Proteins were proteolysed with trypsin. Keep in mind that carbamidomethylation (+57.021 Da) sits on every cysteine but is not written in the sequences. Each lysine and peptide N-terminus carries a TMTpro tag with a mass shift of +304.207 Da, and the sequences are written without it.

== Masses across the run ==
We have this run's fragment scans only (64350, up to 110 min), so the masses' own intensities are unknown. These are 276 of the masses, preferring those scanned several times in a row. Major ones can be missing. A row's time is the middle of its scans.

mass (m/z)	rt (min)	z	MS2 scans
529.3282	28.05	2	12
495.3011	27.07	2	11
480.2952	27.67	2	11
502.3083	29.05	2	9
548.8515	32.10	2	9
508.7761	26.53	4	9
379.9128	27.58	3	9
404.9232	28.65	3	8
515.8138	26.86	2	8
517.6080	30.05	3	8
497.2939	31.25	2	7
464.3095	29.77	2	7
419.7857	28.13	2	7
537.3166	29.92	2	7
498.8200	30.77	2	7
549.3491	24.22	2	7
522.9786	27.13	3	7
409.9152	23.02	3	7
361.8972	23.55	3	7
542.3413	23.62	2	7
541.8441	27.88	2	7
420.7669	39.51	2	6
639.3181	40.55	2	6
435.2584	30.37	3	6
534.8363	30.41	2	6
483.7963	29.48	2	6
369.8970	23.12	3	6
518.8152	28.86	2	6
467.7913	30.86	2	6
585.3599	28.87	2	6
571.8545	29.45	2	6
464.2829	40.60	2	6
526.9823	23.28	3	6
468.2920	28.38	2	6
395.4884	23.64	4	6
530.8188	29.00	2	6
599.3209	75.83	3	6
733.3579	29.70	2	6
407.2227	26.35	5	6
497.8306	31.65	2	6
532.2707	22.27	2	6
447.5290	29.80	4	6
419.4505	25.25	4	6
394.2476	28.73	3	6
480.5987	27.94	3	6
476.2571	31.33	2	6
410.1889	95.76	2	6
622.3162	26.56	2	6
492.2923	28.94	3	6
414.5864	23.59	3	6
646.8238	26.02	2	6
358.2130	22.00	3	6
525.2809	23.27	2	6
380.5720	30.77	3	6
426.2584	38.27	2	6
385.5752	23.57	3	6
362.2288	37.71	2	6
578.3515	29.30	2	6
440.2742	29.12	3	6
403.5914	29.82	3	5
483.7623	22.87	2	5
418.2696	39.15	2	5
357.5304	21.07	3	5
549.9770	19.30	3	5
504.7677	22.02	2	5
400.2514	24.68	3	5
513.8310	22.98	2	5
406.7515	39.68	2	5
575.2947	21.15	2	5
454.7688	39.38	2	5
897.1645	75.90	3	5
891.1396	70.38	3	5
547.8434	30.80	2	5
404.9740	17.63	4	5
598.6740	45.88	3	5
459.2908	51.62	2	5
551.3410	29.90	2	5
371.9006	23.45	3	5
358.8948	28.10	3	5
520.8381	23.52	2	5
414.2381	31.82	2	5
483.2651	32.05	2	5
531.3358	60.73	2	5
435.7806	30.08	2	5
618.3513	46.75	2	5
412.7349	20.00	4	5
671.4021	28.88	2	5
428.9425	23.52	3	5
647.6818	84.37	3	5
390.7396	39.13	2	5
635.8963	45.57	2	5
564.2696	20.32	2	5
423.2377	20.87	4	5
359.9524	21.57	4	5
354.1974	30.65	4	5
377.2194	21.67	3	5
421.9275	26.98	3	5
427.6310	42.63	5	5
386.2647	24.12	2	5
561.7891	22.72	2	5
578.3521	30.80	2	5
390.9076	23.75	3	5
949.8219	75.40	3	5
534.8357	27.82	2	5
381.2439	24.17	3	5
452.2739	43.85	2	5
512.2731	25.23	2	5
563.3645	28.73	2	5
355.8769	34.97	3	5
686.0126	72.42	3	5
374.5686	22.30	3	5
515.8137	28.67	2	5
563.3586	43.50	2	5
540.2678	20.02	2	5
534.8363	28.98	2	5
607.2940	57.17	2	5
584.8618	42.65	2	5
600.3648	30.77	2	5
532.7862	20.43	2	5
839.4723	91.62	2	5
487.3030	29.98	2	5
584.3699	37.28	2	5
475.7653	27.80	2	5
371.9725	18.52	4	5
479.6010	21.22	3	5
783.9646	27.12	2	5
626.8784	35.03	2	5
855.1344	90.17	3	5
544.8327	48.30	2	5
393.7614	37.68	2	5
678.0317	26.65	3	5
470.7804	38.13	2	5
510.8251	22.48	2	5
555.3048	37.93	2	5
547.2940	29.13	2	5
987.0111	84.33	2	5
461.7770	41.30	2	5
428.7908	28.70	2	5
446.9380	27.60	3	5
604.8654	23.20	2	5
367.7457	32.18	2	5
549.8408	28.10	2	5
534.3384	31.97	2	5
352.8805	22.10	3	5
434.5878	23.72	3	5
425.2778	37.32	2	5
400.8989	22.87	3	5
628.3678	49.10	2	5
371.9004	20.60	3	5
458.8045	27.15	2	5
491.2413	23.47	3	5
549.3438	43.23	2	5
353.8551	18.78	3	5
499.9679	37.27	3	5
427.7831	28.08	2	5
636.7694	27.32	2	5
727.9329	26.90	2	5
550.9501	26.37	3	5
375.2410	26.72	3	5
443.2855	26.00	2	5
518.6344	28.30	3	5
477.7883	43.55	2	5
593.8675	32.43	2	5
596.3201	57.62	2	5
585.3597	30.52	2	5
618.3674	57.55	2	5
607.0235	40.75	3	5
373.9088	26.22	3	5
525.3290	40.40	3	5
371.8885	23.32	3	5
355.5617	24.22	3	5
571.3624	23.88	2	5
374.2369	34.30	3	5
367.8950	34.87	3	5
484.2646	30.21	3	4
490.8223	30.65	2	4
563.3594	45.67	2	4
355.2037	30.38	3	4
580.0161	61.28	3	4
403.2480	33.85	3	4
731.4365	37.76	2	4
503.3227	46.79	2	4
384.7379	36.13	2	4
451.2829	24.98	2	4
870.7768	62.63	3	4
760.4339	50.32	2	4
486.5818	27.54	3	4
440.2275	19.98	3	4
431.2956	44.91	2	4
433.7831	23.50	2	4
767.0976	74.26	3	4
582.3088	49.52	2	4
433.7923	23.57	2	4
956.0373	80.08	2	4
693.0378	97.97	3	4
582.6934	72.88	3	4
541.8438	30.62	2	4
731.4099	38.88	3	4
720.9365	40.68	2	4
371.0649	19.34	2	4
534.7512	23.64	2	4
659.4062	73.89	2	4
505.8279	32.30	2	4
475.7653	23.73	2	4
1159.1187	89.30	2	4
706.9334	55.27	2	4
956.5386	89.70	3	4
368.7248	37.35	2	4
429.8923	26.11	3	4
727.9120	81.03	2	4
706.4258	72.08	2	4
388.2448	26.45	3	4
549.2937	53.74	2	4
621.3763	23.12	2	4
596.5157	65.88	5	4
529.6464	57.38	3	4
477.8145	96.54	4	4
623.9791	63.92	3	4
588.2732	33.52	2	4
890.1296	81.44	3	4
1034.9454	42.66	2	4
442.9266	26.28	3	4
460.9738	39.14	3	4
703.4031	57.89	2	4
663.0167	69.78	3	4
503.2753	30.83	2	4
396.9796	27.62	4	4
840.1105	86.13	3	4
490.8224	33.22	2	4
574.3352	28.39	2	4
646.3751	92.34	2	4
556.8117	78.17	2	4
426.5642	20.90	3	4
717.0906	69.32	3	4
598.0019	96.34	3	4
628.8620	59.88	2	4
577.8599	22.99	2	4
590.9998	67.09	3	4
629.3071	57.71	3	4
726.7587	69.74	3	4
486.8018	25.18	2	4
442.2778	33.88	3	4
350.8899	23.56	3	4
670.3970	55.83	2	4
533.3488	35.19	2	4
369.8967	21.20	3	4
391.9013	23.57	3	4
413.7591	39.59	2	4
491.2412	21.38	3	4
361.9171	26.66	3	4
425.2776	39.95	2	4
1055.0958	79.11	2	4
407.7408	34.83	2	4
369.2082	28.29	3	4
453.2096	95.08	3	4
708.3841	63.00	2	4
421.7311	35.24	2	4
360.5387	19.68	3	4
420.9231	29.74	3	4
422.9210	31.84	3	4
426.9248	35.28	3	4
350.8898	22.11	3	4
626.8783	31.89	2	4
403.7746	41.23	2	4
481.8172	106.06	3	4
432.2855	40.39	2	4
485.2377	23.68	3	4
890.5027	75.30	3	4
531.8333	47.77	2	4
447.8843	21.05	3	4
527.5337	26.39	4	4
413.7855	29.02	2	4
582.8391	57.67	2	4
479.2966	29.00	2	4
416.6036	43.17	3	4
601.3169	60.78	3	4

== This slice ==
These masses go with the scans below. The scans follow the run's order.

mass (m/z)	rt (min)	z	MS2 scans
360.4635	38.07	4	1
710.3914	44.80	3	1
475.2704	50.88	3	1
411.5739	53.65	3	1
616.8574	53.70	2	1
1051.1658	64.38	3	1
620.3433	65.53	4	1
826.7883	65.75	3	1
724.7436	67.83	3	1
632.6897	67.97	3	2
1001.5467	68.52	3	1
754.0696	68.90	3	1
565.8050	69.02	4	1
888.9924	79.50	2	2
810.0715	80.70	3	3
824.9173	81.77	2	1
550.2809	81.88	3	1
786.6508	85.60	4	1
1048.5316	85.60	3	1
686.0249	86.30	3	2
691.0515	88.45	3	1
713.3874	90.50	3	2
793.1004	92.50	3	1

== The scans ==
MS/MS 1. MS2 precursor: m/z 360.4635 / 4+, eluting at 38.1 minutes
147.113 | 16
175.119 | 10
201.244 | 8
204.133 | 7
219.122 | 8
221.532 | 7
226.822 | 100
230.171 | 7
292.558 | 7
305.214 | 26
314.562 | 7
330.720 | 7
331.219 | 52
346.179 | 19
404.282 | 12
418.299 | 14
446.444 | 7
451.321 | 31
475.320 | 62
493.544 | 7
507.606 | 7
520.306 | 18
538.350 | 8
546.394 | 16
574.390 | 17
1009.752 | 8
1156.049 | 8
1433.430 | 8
Potential peptides: none found

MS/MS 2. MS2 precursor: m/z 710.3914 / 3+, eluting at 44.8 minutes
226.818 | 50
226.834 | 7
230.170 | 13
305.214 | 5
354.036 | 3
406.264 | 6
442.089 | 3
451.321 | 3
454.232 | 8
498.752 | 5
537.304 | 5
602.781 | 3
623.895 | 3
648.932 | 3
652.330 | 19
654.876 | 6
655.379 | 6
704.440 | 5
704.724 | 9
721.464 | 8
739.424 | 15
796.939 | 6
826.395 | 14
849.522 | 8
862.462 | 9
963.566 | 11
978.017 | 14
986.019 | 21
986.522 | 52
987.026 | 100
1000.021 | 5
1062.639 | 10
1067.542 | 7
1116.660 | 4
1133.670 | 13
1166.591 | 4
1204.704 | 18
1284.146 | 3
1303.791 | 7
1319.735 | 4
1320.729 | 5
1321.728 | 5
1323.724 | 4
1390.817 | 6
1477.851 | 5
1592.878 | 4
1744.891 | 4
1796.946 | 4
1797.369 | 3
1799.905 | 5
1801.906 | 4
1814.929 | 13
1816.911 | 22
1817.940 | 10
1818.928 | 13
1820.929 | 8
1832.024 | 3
Potential peptides:
* TMDSSVAAVNQGGKR: 99%
Peak identities: 305.214 (whole tag); 406.264 (b1); 537.304 (b2); 652.330 (b3); 704.440 (y4-NH3); 704.724 (parent-NH3^3); 721.464 (y4); 739.424 (y12^2); 796.939 (y13^2); 826.395 (b5); 849.522 (y5); 862.462 (y14^2); 963.566 (y6); 978.017 (b14^2); 1062.639 (y7); 1067.542 (b8); 1116.660 (y8-NH3); 1133.670 (y8); 1166.591 (b9); 1204.704 (y9); 1303.791 (y10); 1390.817 (y11); 1477.851 (y12); 1592.878 (y13)

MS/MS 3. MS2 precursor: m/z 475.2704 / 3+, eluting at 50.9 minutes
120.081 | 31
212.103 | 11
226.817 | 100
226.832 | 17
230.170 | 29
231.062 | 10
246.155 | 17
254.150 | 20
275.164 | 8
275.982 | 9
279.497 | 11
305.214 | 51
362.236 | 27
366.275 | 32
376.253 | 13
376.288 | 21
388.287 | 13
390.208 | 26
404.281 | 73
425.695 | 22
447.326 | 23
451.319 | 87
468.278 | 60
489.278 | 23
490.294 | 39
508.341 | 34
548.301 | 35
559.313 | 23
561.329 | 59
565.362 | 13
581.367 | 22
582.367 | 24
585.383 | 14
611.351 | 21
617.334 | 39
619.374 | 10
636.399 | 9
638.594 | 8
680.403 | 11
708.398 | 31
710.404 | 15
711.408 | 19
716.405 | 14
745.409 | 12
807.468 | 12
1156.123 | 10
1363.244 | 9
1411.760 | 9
Potential peptides:
* GQAFVQVSAGR: 99%
Peak identities: 120.081 (imm(F)); 305.214 (whole tag); 362.236 (b1); 390.208 (y4); 489.278 (y5); 490.294 (b2); 561.329 (b3); 617.334 (y6); 680.403 (a4); 708.398 (b4); 716.405 (y7); 807.468 (b5)

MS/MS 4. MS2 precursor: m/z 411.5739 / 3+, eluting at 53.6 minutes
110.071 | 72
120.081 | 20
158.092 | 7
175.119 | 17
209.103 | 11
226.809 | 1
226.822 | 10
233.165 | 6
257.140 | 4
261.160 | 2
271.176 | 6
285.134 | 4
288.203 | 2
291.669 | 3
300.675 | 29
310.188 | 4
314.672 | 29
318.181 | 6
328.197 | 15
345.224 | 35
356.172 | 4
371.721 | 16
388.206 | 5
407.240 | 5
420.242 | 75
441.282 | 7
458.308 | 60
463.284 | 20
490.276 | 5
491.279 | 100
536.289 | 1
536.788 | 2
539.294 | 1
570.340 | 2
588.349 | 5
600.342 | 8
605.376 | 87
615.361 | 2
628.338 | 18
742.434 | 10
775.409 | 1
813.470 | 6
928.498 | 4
Potential peptides:
* DAHFIGLR: 99%
Peak identities: 110.071 (imm(H)); 120.081 (imm(F)); 158.092 (y1-NH3); 175.119 (y1); 209.103 (int(AH)); 233.165 (int(FI-CO)); 257.140 (int(HF-CO)); 261.160 (int(FI)); 271.176 (y2-NH3); 285.134 (int(HF)); 288.203 (y2); 314.672 (b3^2); 318.181 (int(FIG)); 328.197 (y3-NH3); 345.224 (y3); 356.172 (int(AHF)); 371.721 (y6^2); 388.206 (b4^2); 407.240 (y7^2); 420.242 (b1); 441.282 (y4-NH3); 458.308 (y4); 463.284 (a2); 491.279 (b2); 588.349 (y5-NH3); 600.342 (a3); 605.376 (y5); 628.338 (b3); 742.434 (y6); 775.409 (b4); 813.470 (y7)

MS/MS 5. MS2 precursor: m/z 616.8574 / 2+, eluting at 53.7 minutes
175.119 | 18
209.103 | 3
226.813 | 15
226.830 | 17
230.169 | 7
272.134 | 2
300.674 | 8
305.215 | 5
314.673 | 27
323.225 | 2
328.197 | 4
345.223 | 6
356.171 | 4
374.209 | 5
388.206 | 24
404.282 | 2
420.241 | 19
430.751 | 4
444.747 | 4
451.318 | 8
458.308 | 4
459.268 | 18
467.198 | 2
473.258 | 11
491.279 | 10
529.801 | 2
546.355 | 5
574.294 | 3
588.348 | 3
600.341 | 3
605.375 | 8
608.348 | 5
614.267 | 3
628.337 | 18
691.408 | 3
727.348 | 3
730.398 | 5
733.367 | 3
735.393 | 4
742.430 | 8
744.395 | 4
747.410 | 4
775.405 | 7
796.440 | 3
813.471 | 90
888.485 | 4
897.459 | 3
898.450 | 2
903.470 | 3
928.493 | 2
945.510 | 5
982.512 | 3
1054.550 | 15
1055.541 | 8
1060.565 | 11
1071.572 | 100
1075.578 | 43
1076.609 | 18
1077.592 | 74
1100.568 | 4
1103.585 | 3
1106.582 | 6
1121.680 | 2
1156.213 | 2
Same neutral mass as scan 4, at another charge and at about the same time. Recurring here: scan 4's b4, b4^2, y1, y3, y4, y5, y6 and y7.
Potential peptides:
* DAHFIGLR: 99%
Peak identities: 175.119 (y1); 305.215 (whole tag); 328.197 (y3-NH3); 345.223 (y3); 356.171 (int(AHF)); 388.206 (b4^2); 420.241 (b1); 444.747 (b5^2); 458.308 (y4); 473.258 (b6^2); 491.279 (b2); 529.801 (b7^2); 588.348 (y5-NH3); 600.341 (a3); 605.375 (y5); 608.348 (parent-NH3^2); 628.337 (b3); 742.430 (y6); 747.410 (a4); 775.405 (b4); 796.440 (y7-NH3); 813.471 (y7); 888.485 (b5); 945.510 (b6)

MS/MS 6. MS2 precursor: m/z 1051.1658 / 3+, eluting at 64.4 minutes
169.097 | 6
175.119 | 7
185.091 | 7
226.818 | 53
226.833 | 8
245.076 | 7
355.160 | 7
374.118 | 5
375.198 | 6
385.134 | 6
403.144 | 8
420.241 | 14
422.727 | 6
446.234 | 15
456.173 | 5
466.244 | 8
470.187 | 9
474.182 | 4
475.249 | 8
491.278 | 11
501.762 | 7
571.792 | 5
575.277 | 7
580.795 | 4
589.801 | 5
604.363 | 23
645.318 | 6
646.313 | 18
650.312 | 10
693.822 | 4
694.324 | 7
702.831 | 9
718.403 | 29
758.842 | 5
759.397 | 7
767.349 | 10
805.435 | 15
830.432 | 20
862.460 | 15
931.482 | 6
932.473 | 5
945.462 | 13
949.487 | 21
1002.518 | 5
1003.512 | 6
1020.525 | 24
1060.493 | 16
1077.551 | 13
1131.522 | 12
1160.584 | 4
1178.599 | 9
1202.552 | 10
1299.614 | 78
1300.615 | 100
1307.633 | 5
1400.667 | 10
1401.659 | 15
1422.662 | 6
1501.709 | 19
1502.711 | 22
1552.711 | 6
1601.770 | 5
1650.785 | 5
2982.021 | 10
Potential peptides:
* DALNSGSAGTEDEVTTPAADN[Deamidated]AIAEAAER: 99%
Peak identities: 169.097 (int(PA)); 175.119 (y1); 245.076 (int(ED)); 355.160 (int(PAAD)); 374.118 (int(EDE)); 375.198 (y3); 403.144 (int(GTED)); 420.241 (b1); 446.234 (y4); 470.187 (int(PAADN[Deamidated])); 491.278 (b2); 575.277 (y5); 604.363 (b3); 646.313 (y6); 650.312 (y13^2); 718.403 (b4); 759.397 (y7); 805.435 (b5); 830.432 (y8); 862.460 (b6); 931.482 (b7-H2O); 945.462 (y9); 949.487 (b7); 1002.518 (b8-H2O); 1020.525 (b8); 1060.493 (y10); 1077.551 (b9); 1131.522 (y11); 1160.584 (b10-H2O); 1178.599 (b10); 1202.552 (y12); 1299.614 (y13); 1300.615 (y13+i); 1307.633 (b11); 1400.667 (y14); 1401.659 (y14+i); 1422.662 (b12); 1501.709 (y15); 1502.711 (y15+i); 1650.785 (b14)

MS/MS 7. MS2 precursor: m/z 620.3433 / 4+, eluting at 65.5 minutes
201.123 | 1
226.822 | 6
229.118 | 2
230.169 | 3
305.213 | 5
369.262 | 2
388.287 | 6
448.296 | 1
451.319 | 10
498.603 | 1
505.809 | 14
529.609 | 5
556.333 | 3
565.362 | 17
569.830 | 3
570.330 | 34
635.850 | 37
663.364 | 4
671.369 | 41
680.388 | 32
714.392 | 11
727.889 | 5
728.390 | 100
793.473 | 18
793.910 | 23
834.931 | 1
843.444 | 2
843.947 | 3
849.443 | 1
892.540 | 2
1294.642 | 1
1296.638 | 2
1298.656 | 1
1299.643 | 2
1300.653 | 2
Potential peptides:
* KGTDEMANMVIDNK: 99%
Peak identities: 201.123 (int(ID-CO)); 229.118 (int(ID)); 305.213 (whole tag); 369.262 (b1^2); 448.296 (b3^2); 451.319 (y1); 505.809 (b4^2); 565.362 (y2); 570.330 (b5^2); 635.850 (b6^2); 663.364 (y3-NH3); 671.369 (b7^2); 680.388 (y3); 728.390 (b8^2); 793.473 (y4); 793.910 (b9^2); 834.931 (b10-NH3^2); 843.444 (b10^2); 843.947 (b10^2+i); 892.540 (y5)

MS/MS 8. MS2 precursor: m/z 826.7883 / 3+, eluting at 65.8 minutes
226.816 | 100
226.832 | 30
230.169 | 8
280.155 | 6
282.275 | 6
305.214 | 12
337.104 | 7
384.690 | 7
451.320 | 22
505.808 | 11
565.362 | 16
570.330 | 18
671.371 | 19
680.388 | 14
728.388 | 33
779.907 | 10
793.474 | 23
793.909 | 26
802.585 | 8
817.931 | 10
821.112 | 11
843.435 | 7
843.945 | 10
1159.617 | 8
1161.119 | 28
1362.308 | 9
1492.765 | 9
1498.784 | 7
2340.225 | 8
Same neutral mass as scan 7, at another charge and at about the same time. Shared peaks include scan 7's b7^2, b8^2, b9^2, b10^2, y1, y2, y3 and y4.
Potential peptides:
* KGTDEMANMVIDNK: 99%
Peak identities: 305.214 (whole tag); 451.320 (y1); 505.808 (b4^2); 565.362 (y2); 570.330 (b5^2); 671.371 (b7^2); 680.388 (y3); 728.388 (b8^2); 793.474 (y4); 793.909 (b9^2); 821.112 (parent-NH3^3); 843.435 (b10^2)

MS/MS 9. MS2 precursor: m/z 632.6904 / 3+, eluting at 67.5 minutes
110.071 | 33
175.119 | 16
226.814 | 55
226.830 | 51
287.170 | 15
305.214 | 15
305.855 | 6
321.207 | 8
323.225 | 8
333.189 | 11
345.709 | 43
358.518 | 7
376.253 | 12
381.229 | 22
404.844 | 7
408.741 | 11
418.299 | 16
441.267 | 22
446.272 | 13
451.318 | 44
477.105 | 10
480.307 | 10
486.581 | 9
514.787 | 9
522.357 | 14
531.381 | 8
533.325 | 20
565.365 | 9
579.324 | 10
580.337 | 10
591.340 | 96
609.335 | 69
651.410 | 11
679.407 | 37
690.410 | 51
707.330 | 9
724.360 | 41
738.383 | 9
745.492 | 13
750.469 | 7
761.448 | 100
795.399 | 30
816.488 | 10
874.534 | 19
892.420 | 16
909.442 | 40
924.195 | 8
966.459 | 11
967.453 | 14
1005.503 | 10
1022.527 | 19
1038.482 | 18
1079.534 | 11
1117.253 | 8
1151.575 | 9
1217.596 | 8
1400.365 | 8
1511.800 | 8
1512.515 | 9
Potential peptides:
* ASQVAILNAN[Deamidated]YIASR: 99%
Peak identities: 175.119 (y1); 305.214 (whole tag); 333.189 (y3); 376.253 (b1); 446.272 (y4); 591.340 (b3); 609.335 (y5); 690.410 (b4); 707.330 (y6-NH3); 724.360 (y6); 761.448 (b5); 795.399 (y7); 874.534 (b6); 892.420 (y8-NH3); 909.442 (y8); 1005.503 (y9-NH3); 1022.527 (y9)

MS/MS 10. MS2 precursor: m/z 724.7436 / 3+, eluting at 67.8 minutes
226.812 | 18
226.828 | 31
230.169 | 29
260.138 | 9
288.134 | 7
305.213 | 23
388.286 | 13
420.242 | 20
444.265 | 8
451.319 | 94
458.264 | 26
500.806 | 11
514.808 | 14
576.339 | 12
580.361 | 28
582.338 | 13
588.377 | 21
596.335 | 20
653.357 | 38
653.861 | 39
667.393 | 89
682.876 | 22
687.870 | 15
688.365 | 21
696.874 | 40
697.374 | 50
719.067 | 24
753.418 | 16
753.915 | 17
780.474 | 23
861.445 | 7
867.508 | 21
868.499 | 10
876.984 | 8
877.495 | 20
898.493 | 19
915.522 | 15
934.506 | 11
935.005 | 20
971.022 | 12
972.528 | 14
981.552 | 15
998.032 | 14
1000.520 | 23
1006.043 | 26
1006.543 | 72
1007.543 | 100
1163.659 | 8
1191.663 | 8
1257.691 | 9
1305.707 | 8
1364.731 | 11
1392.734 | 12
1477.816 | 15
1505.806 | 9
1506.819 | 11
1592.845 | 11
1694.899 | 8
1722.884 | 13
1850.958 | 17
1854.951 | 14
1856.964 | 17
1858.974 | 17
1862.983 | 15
Potential peptides:
* DRPLEIYNSLSEK: 99%
Peak identities: 305.213 (whole tag); 420.242 (b1); 451.319 (y1); 458.264 (b5^2); 514.808 (b6^2); 576.339 (b2); 580.361 (y2); 596.335 (b7^2); 653.357 (b8^2); 653.861 (b8^2+i); 667.393 (y3); 687.870 (b9-H2O^2); 688.365 (b9-NH3^2); 696.874 (b9^2); 697.374 (b9^2+i); 719.067 (parent-NH3^3); 753.418 (b10^2); 753.915 (b10^2+i); 780.474 (y4); 861.445 (b12^2); 867.508 (y5); 876.984 (y12^2); 898.493 (b5-NH3); 915.522 (b5); 981.552 (y6); 1191.663 (b7); 1257.691 (y8); 1305.707 (b8); 1392.734 (b9); 1505.806 (b10); 1506.819 (b10+i); 1592.845 (b11)

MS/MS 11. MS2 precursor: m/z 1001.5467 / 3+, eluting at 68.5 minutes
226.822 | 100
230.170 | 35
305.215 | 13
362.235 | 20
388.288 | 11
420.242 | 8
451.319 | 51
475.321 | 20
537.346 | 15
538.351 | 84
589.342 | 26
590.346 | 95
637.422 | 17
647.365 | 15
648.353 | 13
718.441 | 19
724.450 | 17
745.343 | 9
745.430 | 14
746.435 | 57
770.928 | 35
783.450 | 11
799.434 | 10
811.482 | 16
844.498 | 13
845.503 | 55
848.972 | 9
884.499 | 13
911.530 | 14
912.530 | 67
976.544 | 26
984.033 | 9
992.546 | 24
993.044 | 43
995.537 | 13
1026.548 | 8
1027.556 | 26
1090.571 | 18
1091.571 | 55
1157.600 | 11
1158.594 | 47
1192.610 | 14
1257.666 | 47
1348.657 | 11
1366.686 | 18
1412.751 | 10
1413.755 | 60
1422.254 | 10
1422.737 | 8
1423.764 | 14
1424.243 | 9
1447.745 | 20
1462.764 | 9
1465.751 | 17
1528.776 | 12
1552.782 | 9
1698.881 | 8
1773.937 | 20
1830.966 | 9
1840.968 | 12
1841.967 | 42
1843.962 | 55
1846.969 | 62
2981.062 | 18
Potential peptides:
* DLDKMTLN[Deamidated]GVTYSATGSTSK: 80%
Peak identities: 305.215 (whole tag); 420.242 (b1); 451.319 (y1); 538.351 (y2); 648.353 (b3); 770.928 (b8^2); 783.450 (y5); 799.434 (b9^2); 848.972 (b10^2); 884.499 (y6); 995.537 (parent-H2O^3); 1462.764 (y12)

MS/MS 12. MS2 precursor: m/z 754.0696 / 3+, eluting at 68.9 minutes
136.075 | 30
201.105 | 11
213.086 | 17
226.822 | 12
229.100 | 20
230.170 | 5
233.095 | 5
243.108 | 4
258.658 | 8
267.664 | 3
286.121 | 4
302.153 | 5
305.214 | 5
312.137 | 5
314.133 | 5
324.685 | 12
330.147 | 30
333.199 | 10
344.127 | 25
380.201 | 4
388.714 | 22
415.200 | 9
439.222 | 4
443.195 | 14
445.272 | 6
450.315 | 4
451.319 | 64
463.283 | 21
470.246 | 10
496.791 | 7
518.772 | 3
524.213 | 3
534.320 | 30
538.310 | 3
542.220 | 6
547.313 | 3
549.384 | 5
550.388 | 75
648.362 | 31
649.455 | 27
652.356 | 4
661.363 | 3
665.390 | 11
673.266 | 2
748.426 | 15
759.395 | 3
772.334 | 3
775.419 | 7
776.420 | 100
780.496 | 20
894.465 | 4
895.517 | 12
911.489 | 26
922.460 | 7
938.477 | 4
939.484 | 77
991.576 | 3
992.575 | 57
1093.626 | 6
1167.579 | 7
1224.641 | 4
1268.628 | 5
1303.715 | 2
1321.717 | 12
Potential peptides:
* GTANQYPMTPDMVVK: 99%
Peak identities: 136.075 (imm(Y)); 201.105 (int(PM-CO)); 213.086 (int(PD)); 229.100 (int(PM)); 233.095 (int(MT)); 243.108 (int(NQ)); 305.214 (whole tag); 312.137 (int(PMT-H2O)); 314.133 (int(TPD)); 330.147 (int(PMT)); 344.127 (int(PDM)); 443.195 (int(PDMV)); 445.272 (b2-H2O); 451.319 (y1); 463.283 (b2); 496.791 (y6^2); 534.320 (b3); 538.310 (y7-H2O^2); 547.313 (y7^2); 550.388 (y2); 648.362 (b4); 649.455 (y3); 652.356 (y9-H2O^2); 661.363 (y9^2); 673.266 (int(PMTPDM)); 748.426 (a5); 759.395 (b5-NH3); 776.420 (b5); 780.496 (y4); 895.517 (y5); 911.489 (a6); 922.460 (b6-NH3); 939.484 (b6); 992.575 (y6); 1093.626 (y7); 1167.579 (b8); 1268.628 (b9); 1303.715 (y9-H2O); 1321.717 (y9)

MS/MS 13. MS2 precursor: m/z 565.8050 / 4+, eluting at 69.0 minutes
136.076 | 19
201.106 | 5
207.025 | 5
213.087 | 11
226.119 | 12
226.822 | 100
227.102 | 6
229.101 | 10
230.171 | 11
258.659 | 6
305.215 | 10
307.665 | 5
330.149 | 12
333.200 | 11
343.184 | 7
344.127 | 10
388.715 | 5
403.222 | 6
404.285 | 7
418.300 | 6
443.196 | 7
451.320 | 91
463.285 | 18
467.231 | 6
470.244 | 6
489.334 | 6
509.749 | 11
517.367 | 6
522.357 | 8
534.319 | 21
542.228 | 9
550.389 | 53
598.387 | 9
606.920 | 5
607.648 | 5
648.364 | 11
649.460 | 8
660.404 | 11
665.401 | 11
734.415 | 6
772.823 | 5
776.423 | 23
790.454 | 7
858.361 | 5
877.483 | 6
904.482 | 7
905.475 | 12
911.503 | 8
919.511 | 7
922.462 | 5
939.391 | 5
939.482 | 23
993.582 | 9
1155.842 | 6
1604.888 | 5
The same neutral mass as scan 12, at another charge and at about the same time. Recurring here: that scan's b2, b3, b4, b5, b6, y1, y2 and y3.
Potential peptides:
* GTANQYPMTPDMVVK: 99%
Peak identities: 136.076 (imm(Y)); 305.215 (whole tag); 330.149 (int(PMT)); 344.127 (int(PDM)); 443.196 (int(PDMV)); 451.320 (y1); 463.285 (b2); 534.319 (b3); 542.228 (int(PMTPD)); 550.389 (y2); 648.364 (b4); 649.460 (y3); 776.423 (b5); 922.462 (b6-NH3); 939.482 (b6)

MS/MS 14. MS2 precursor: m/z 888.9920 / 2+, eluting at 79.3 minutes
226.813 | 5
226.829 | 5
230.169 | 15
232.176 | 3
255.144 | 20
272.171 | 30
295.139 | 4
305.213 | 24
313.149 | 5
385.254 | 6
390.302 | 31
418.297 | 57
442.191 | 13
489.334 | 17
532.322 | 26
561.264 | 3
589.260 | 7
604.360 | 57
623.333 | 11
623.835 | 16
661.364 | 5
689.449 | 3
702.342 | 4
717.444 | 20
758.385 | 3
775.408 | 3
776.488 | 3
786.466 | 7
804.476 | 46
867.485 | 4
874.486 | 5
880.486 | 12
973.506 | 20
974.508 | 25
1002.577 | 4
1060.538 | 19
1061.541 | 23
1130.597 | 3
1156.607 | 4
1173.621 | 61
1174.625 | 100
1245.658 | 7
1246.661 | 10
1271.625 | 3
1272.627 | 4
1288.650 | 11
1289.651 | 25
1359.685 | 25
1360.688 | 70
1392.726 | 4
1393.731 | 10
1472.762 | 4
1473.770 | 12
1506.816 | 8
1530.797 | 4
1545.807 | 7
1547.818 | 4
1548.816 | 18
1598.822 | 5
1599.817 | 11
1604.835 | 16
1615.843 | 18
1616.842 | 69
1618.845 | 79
Potential peptides:
* IADLSPTNEFIPR: 99%
Peak identities: 255.144 (y2-NH3); 272.171 (y2); 295.139 (int(PTN-H2O)); 305.213 (whole tag); 313.149 (int(PTN)); 385.254 (y3); 390.302 (a1); 418.297 (b1); 442.191 (int(PTNE)); 489.334 (b2); 532.322 (y4); 589.260 (int(PTNEF)); 604.360 (b3); 661.364 (y5); 689.449 (a4); 702.342 (int(PTNEFI)); 717.444 (b4); 758.385 (y6-NH3); 775.408 (y6); 786.466 (b5-H2O); 804.476 (b5); 880.486 (parent-NH3^2); 973.506 (y8); 1002.577 (b7); 1060.538 (y9); 1061.541 (y9+i); 1173.621 (y10); 1245.658 (b9); 1246.661 (b9+i); 1271.625 (y11-NH3); 1272.627 (y11-NH3+i); 1288.650 (y11); 1359.685 (y12); 1392.726 (b10)

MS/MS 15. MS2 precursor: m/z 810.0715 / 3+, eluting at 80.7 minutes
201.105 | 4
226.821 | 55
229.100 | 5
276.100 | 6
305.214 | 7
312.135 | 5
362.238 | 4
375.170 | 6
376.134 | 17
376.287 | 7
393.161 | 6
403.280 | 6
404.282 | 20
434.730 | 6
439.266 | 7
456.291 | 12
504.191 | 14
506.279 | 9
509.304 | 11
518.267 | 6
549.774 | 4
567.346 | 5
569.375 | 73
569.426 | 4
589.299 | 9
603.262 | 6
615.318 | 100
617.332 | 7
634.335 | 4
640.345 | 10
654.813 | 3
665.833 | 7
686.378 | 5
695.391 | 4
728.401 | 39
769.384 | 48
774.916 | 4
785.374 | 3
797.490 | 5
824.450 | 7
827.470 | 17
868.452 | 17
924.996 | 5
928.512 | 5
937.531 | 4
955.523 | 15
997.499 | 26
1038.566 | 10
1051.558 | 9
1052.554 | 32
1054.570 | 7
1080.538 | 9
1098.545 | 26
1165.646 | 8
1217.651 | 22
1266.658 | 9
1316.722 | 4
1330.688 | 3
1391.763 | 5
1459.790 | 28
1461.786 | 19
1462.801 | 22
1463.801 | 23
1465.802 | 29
Potential peptides:
* GFMEVETPMM[Oxidation]QVIPGGASAR: 50%
* GFMEVETPM[Oxidation]MQVIPGGASAR: 45%
Peak identities (best match): 305.214 (whole tag); 362.238 (b1); 375.170 (int(M[Oxidation]QV)); 376.134 (int(PMM[Oxidation])); 504.191 (int(PMM[Oxidation]Q)); 509.304 (b2); 518.267 (y6); 603.262 (int(PMM[Oxidation]QV)); 615.318 (y7); 640.345 (b3); 665.833 (y13^2); 728.401 (y8); 769.384 (b4); 827.470 (y9); 868.452 (b5); 937.531 (y10-H2O); 955.523 (y10); 997.499 (b6); 1038.566 (y11-CH4SO); 1080.538 (b7-H2O); 1098.545 (b7); 1266.658 (y13-CH4SO)

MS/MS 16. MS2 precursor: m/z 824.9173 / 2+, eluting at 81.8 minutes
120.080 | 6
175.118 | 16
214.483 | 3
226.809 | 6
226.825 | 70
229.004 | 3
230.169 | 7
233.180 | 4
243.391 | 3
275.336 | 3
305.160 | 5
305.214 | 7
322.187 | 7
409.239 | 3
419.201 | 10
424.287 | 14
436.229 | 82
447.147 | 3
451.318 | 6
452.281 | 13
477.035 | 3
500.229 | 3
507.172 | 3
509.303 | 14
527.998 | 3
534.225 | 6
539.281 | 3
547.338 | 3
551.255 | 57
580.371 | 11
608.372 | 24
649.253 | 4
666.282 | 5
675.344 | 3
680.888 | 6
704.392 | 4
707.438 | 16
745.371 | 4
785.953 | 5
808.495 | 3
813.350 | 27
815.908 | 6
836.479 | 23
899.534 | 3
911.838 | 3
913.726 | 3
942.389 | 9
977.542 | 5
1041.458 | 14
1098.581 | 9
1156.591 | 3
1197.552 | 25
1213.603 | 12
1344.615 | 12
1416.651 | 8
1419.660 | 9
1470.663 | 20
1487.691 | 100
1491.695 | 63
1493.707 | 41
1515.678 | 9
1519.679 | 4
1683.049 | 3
Potential peptides:
* FGVVEFDDNFR: 99%
Peak identities: 120.080 (imm(F)); 175.118 (y1); 305.160 (y2-NH3); 305.214 (whole tag); 322.187 (y2); 419.201 (y3-NH3); 424.287 (a1); 436.229 (y3); 452.281 (b1); 507.172 (int(EFDD)); 509.303 (b2); 534.225 (y4-NH3); 551.255 (y4); 580.371 (a3); 608.372 (b3); 649.253 (y5-NH3); 666.282 (y5); 707.438 (b4); 813.350 (y6); 815.908 (parent-H2O^2); 836.479 (b5); 942.389 (y7); 1041.458 (y8); 1098.581 (b7); 1197.552 (y10); 1213.603 (b8)

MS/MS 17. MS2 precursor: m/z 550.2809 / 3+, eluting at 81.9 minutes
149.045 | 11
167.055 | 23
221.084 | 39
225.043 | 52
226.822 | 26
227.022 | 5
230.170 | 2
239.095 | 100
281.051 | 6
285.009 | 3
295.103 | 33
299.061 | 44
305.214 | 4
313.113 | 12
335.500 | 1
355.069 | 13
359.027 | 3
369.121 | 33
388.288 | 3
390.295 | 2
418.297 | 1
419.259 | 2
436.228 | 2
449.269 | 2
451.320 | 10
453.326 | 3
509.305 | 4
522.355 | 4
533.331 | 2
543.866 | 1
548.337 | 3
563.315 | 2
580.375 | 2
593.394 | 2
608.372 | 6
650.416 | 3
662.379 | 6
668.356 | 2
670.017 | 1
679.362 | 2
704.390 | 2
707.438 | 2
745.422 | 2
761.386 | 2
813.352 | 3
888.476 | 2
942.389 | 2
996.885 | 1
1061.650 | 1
Same neutral mass as scan 16, at another charge and at about the same time. Recurring here: that scan's b2, b3, b4, y3, y6 and y7.
Potential peptides:
* FGVVEFDDNFR: 90%
Peak identities: 305.214 (whole tag); 436.228 (y3); 509.305 (b2); 580.375 (a3); 608.372 (b3); 707.438 (b4); 813.352 (y6); 942.389 (y7)

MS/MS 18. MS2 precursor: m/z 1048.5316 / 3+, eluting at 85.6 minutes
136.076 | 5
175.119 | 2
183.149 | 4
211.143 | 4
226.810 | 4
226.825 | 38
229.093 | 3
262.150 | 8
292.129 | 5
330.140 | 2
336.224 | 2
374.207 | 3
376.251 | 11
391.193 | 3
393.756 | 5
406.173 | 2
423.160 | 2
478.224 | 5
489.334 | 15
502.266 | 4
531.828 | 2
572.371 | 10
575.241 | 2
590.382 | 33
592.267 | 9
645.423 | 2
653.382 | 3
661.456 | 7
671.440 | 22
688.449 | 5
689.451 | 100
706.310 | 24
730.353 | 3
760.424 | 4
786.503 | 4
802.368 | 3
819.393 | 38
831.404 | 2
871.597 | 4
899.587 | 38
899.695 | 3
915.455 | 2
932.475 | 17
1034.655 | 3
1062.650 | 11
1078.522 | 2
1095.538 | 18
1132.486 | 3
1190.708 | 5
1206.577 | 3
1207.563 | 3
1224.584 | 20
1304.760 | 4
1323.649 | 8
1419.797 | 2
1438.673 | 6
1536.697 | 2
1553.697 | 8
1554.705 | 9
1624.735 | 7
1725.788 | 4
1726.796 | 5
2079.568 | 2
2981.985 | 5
Potential peptides:
* AITVPIYQNNTADDVEYILNNSESR: 99%
Peak identities: 136.076 (imm(Y)); 175.119 (y1); 183.149 (int(PI-CO)); 211.143 (int(PI)); 229.093 (int(NN)); 262.150 (y2); 292.129 (int(YQ)); 330.140 (int(NNT)); 374.207 (int(PIY)); 376.251 (b1); 391.193 (y3); 406.173 (int(YQN)); 478.224 (y4); 489.334 (b2); 502.266 (int(PIYQ)); 572.371 (b3-H2O); 575.241 (y5-NH3); 590.382 (b3); 592.267 (y5); 661.456 (a4); 671.440 (b4-H2O); 689.451 (b4); 706.310 (y6); 730.353 (int(PIYQNN)); 786.503 (b5); 802.368 (y7-NH3); 819.393 (y7); 871.597 (a6); 899.587 (b6); 915.455 (y8-NH3); 932.475 (y8); 1034.655 (a7); 1062.650 (b7); 1078.522 (y9-NH3); 1095.538 (y9); 1190.708 (b8); 1206.577 (y10-H2O); 1207.563 (y10-NH3); 1224.584 (y10); 1304.760 (b9); 1323.649 (y11); 1438.673 (y12); 1553.697 (y13); 1554.705 (y13+i); 1624.735 (y14); 1725.788 (y15); 1726.796 (y15+i)

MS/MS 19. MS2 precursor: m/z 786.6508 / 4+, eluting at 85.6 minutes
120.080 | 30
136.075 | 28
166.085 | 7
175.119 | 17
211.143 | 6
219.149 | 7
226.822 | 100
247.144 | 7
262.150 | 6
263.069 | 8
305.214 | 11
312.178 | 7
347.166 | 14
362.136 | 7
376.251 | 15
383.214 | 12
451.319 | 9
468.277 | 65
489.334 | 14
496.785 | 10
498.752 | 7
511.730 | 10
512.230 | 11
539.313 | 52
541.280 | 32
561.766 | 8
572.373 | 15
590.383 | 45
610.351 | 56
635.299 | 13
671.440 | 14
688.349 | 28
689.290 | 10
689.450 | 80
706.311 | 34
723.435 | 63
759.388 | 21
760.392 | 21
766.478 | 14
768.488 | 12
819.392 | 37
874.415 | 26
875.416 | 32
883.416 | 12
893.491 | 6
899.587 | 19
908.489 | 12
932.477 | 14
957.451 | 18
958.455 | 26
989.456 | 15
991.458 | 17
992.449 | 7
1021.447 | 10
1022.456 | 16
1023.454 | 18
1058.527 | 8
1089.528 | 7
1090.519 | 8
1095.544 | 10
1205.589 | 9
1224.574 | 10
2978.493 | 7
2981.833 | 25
The same neutral mass as scan 18, at another charge and at about the same time. Recurring here: that scan's b6, y1, y2, y6, y7, y8, y9 and y10.
Potential peptides:
* AITVPIYQNNTADDVEYILNNSESR: 99%
Peak identities: 136.075 (imm(Y)); 175.119 (y1); 262.150 (y2); 305.214 (whole tag); 376.251 (b1); 489.334 (b2); 572.373 (b3-H2O); 590.383 (b3); 671.440 (b4-H2O); 689.290 (y6-NH3); 689.450 (b4); 706.311 (y6); 768.488 (b5-H2O); 819.392 (y7); 899.587 (b6); 932.477 (y8); 1095.544 (y9); 1224.574 (y10)

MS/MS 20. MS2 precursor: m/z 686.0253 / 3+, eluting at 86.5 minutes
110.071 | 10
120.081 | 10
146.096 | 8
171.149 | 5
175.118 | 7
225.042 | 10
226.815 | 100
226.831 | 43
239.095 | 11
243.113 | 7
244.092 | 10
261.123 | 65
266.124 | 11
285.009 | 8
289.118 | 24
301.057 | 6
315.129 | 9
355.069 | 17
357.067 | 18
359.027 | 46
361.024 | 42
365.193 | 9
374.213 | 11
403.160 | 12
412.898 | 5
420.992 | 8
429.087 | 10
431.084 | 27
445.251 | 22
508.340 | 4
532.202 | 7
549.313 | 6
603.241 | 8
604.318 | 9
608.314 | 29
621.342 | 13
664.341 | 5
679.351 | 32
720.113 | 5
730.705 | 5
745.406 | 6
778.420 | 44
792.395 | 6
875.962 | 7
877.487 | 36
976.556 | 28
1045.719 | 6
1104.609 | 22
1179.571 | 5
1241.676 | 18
Potential peptides: not identified

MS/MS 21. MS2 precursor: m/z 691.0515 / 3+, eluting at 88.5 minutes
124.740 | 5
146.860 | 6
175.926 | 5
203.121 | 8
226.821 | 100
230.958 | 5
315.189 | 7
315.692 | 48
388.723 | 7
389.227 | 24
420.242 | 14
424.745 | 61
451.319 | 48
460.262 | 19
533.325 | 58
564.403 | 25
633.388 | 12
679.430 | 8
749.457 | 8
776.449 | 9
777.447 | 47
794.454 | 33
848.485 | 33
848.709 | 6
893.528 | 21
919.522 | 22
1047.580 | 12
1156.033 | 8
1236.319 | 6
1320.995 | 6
Potential peptides:
* DLPFAAQMVDDLK: 99%
Peak identities: 388.723 (y4-H2O^2); 420.242 (b1); 451.319 (y1); 533.325 (b2); 564.403 (y2); 679.430 (y3); 749.457 (a4); 776.449 (y4-H2O); 777.447 (b4); 794.454 (y4); 848.485 (b5); 893.528 (y5); 919.522 (b6); 1047.580 (b7)

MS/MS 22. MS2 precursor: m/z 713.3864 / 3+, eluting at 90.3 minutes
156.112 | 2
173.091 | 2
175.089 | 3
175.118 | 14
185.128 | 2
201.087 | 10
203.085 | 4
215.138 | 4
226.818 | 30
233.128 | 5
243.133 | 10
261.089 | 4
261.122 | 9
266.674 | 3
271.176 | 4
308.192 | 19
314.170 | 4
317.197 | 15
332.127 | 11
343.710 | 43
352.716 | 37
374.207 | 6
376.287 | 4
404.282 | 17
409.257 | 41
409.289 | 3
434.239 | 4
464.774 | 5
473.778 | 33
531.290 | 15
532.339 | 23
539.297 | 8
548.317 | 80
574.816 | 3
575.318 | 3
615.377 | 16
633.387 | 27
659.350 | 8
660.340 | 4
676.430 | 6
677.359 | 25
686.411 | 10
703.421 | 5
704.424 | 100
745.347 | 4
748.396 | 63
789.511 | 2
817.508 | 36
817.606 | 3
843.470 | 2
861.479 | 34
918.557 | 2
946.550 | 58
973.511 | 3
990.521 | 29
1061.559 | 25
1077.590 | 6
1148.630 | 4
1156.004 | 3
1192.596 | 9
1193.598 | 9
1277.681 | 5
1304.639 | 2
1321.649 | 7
Potential peptides:
* VQTAIEMAEIAEPYIR: 99%
Peak identities: 173.091 (int(TA)); 175.089 (int(MA-CO)); 175.118 (y1); 185.128 (int(AI)); 201.087 (int(AE)); 203.085 (int(MA)); 215.138 (int(IE-CO)); 233.128 (int(PY-CO)); 243.133 (int(IE)); 261.089 (int(EM)); 261.122 (int(PY)); 271.176 (y2-NH3); 314.170 (int(AIE)); 332.127 (int(EMA)); 374.207 (int(PYI)); 376.287 (a1); 404.282 (b1); 434.239 (y3-NH3); 532.339 (b2); 548.317 (y4); 615.377 (b3-H2O); 633.387 (b3); 659.350 (y5-H2O); 676.430 (a4); 677.359 (y5); 686.411 (b4-H2O); 704.424 (b4); 748.396 (y6); 789.511 (a5); 817.508 (b5); 843.470 (y7-H2O); 861.479 (y7); 918.557 (a6); 946.550 (b6); 990.521 (y8); 1061.559 (y9); 1077.590 (b7); 1148.630 (b8); 1192.596 (y10); 1193.598 (y10+i); 1321.649 (y11)

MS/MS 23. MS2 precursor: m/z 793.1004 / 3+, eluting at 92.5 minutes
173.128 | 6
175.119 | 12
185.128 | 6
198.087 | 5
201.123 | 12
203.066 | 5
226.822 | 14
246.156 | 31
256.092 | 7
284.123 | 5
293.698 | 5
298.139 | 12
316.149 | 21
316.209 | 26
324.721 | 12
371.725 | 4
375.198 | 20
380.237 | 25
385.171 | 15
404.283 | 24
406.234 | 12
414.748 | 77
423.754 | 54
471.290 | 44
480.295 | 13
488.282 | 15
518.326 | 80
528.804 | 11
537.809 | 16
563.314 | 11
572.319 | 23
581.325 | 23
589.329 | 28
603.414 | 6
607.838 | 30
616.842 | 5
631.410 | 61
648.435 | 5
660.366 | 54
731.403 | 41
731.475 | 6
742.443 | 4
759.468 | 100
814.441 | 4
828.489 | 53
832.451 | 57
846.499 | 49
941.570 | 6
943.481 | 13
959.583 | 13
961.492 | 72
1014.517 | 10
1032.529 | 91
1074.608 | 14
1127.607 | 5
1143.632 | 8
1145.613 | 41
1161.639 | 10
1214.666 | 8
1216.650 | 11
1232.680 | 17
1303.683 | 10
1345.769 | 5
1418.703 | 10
Potential peptides:
* VNLQSLDSALAETAATIEAR: 99%
Peak identities: 173.128 (int(SL-CO)); 175.119 (y1); 185.128 (int(AL)); 201.123 (int(SL)); 203.066 (int(DS)); 246.156 (y2); 298.139 (int(SLD-H2O)); 316.149 (int(SLD)); 375.198 (y3); 404.283 (b1); 488.282 (y4); 518.326 (b2); 589.329 (y5); 603.414 (a3); 631.410 (b3); 660.366 (y6); 731.403 (y7); 731.475 (a4); 742.443 (b4-NH3); 759.468 (b4); 814.441 (y8-H2O); 828.489 (b5-H2O); 832.451 (y8); 846.499 (b5); 941.570 (b6-H2O); 943.481 (y9-H2O); 959.583 (b6); 961.492 (y9); 1014.517 (y10-H2O); 1032.529 (y10); 1074.608 (b7); 1127.607 (y11-H2O); 1143.632 (b8-H2O); 1145.613 (y11); 1161.639 (b8); 1214.666 (b9-H2O); 1216.650 (y12); 1232.680 (b9); 1303.683 (y13); 1345.769 (b10); 1418.703 (y14)

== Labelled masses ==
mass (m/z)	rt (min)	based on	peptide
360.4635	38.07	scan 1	no label
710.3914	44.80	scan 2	TMDSSVAAVNQGGKR
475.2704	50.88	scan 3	GQAFVQVSAGR
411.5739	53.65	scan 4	DAHFIGLR
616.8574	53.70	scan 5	DAHFIGLR
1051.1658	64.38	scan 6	DALNSGSAGTEDEVTTPAADN[Deamidated]AIAEAAER
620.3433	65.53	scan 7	KGTDEMANMVIDNK
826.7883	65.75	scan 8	KGTDEMANMVIDNK
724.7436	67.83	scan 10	DRPLEIYNSLSEK
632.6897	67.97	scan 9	ASQVAILNAN[Deamidated]YIASR
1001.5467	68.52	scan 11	DLDKMTLN[Deamidated]GVTYSATGSTSK (uncertain)
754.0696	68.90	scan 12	GTANQYPMTPDMVVK
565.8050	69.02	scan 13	GTANQYPMTPDMVVK
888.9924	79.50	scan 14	IADLSPTNEFIPR
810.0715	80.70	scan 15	GFMEVETPMM[Oxidation]QVIPGGASAR (site uncertain)
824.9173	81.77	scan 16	FGVVEFDDNFR
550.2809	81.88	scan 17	FGVVEFDDNFR
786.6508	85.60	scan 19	AITVPIYQNNTADDVEYILNNSESR
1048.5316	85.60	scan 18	AITVPIYQNNTADDVEYILNNSESR
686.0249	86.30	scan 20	no label
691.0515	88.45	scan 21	DLPFAAQMVDDLK
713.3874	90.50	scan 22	VQTAIEMAEIAEPYIR
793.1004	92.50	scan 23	VNLQSLDSALAETAATIEAR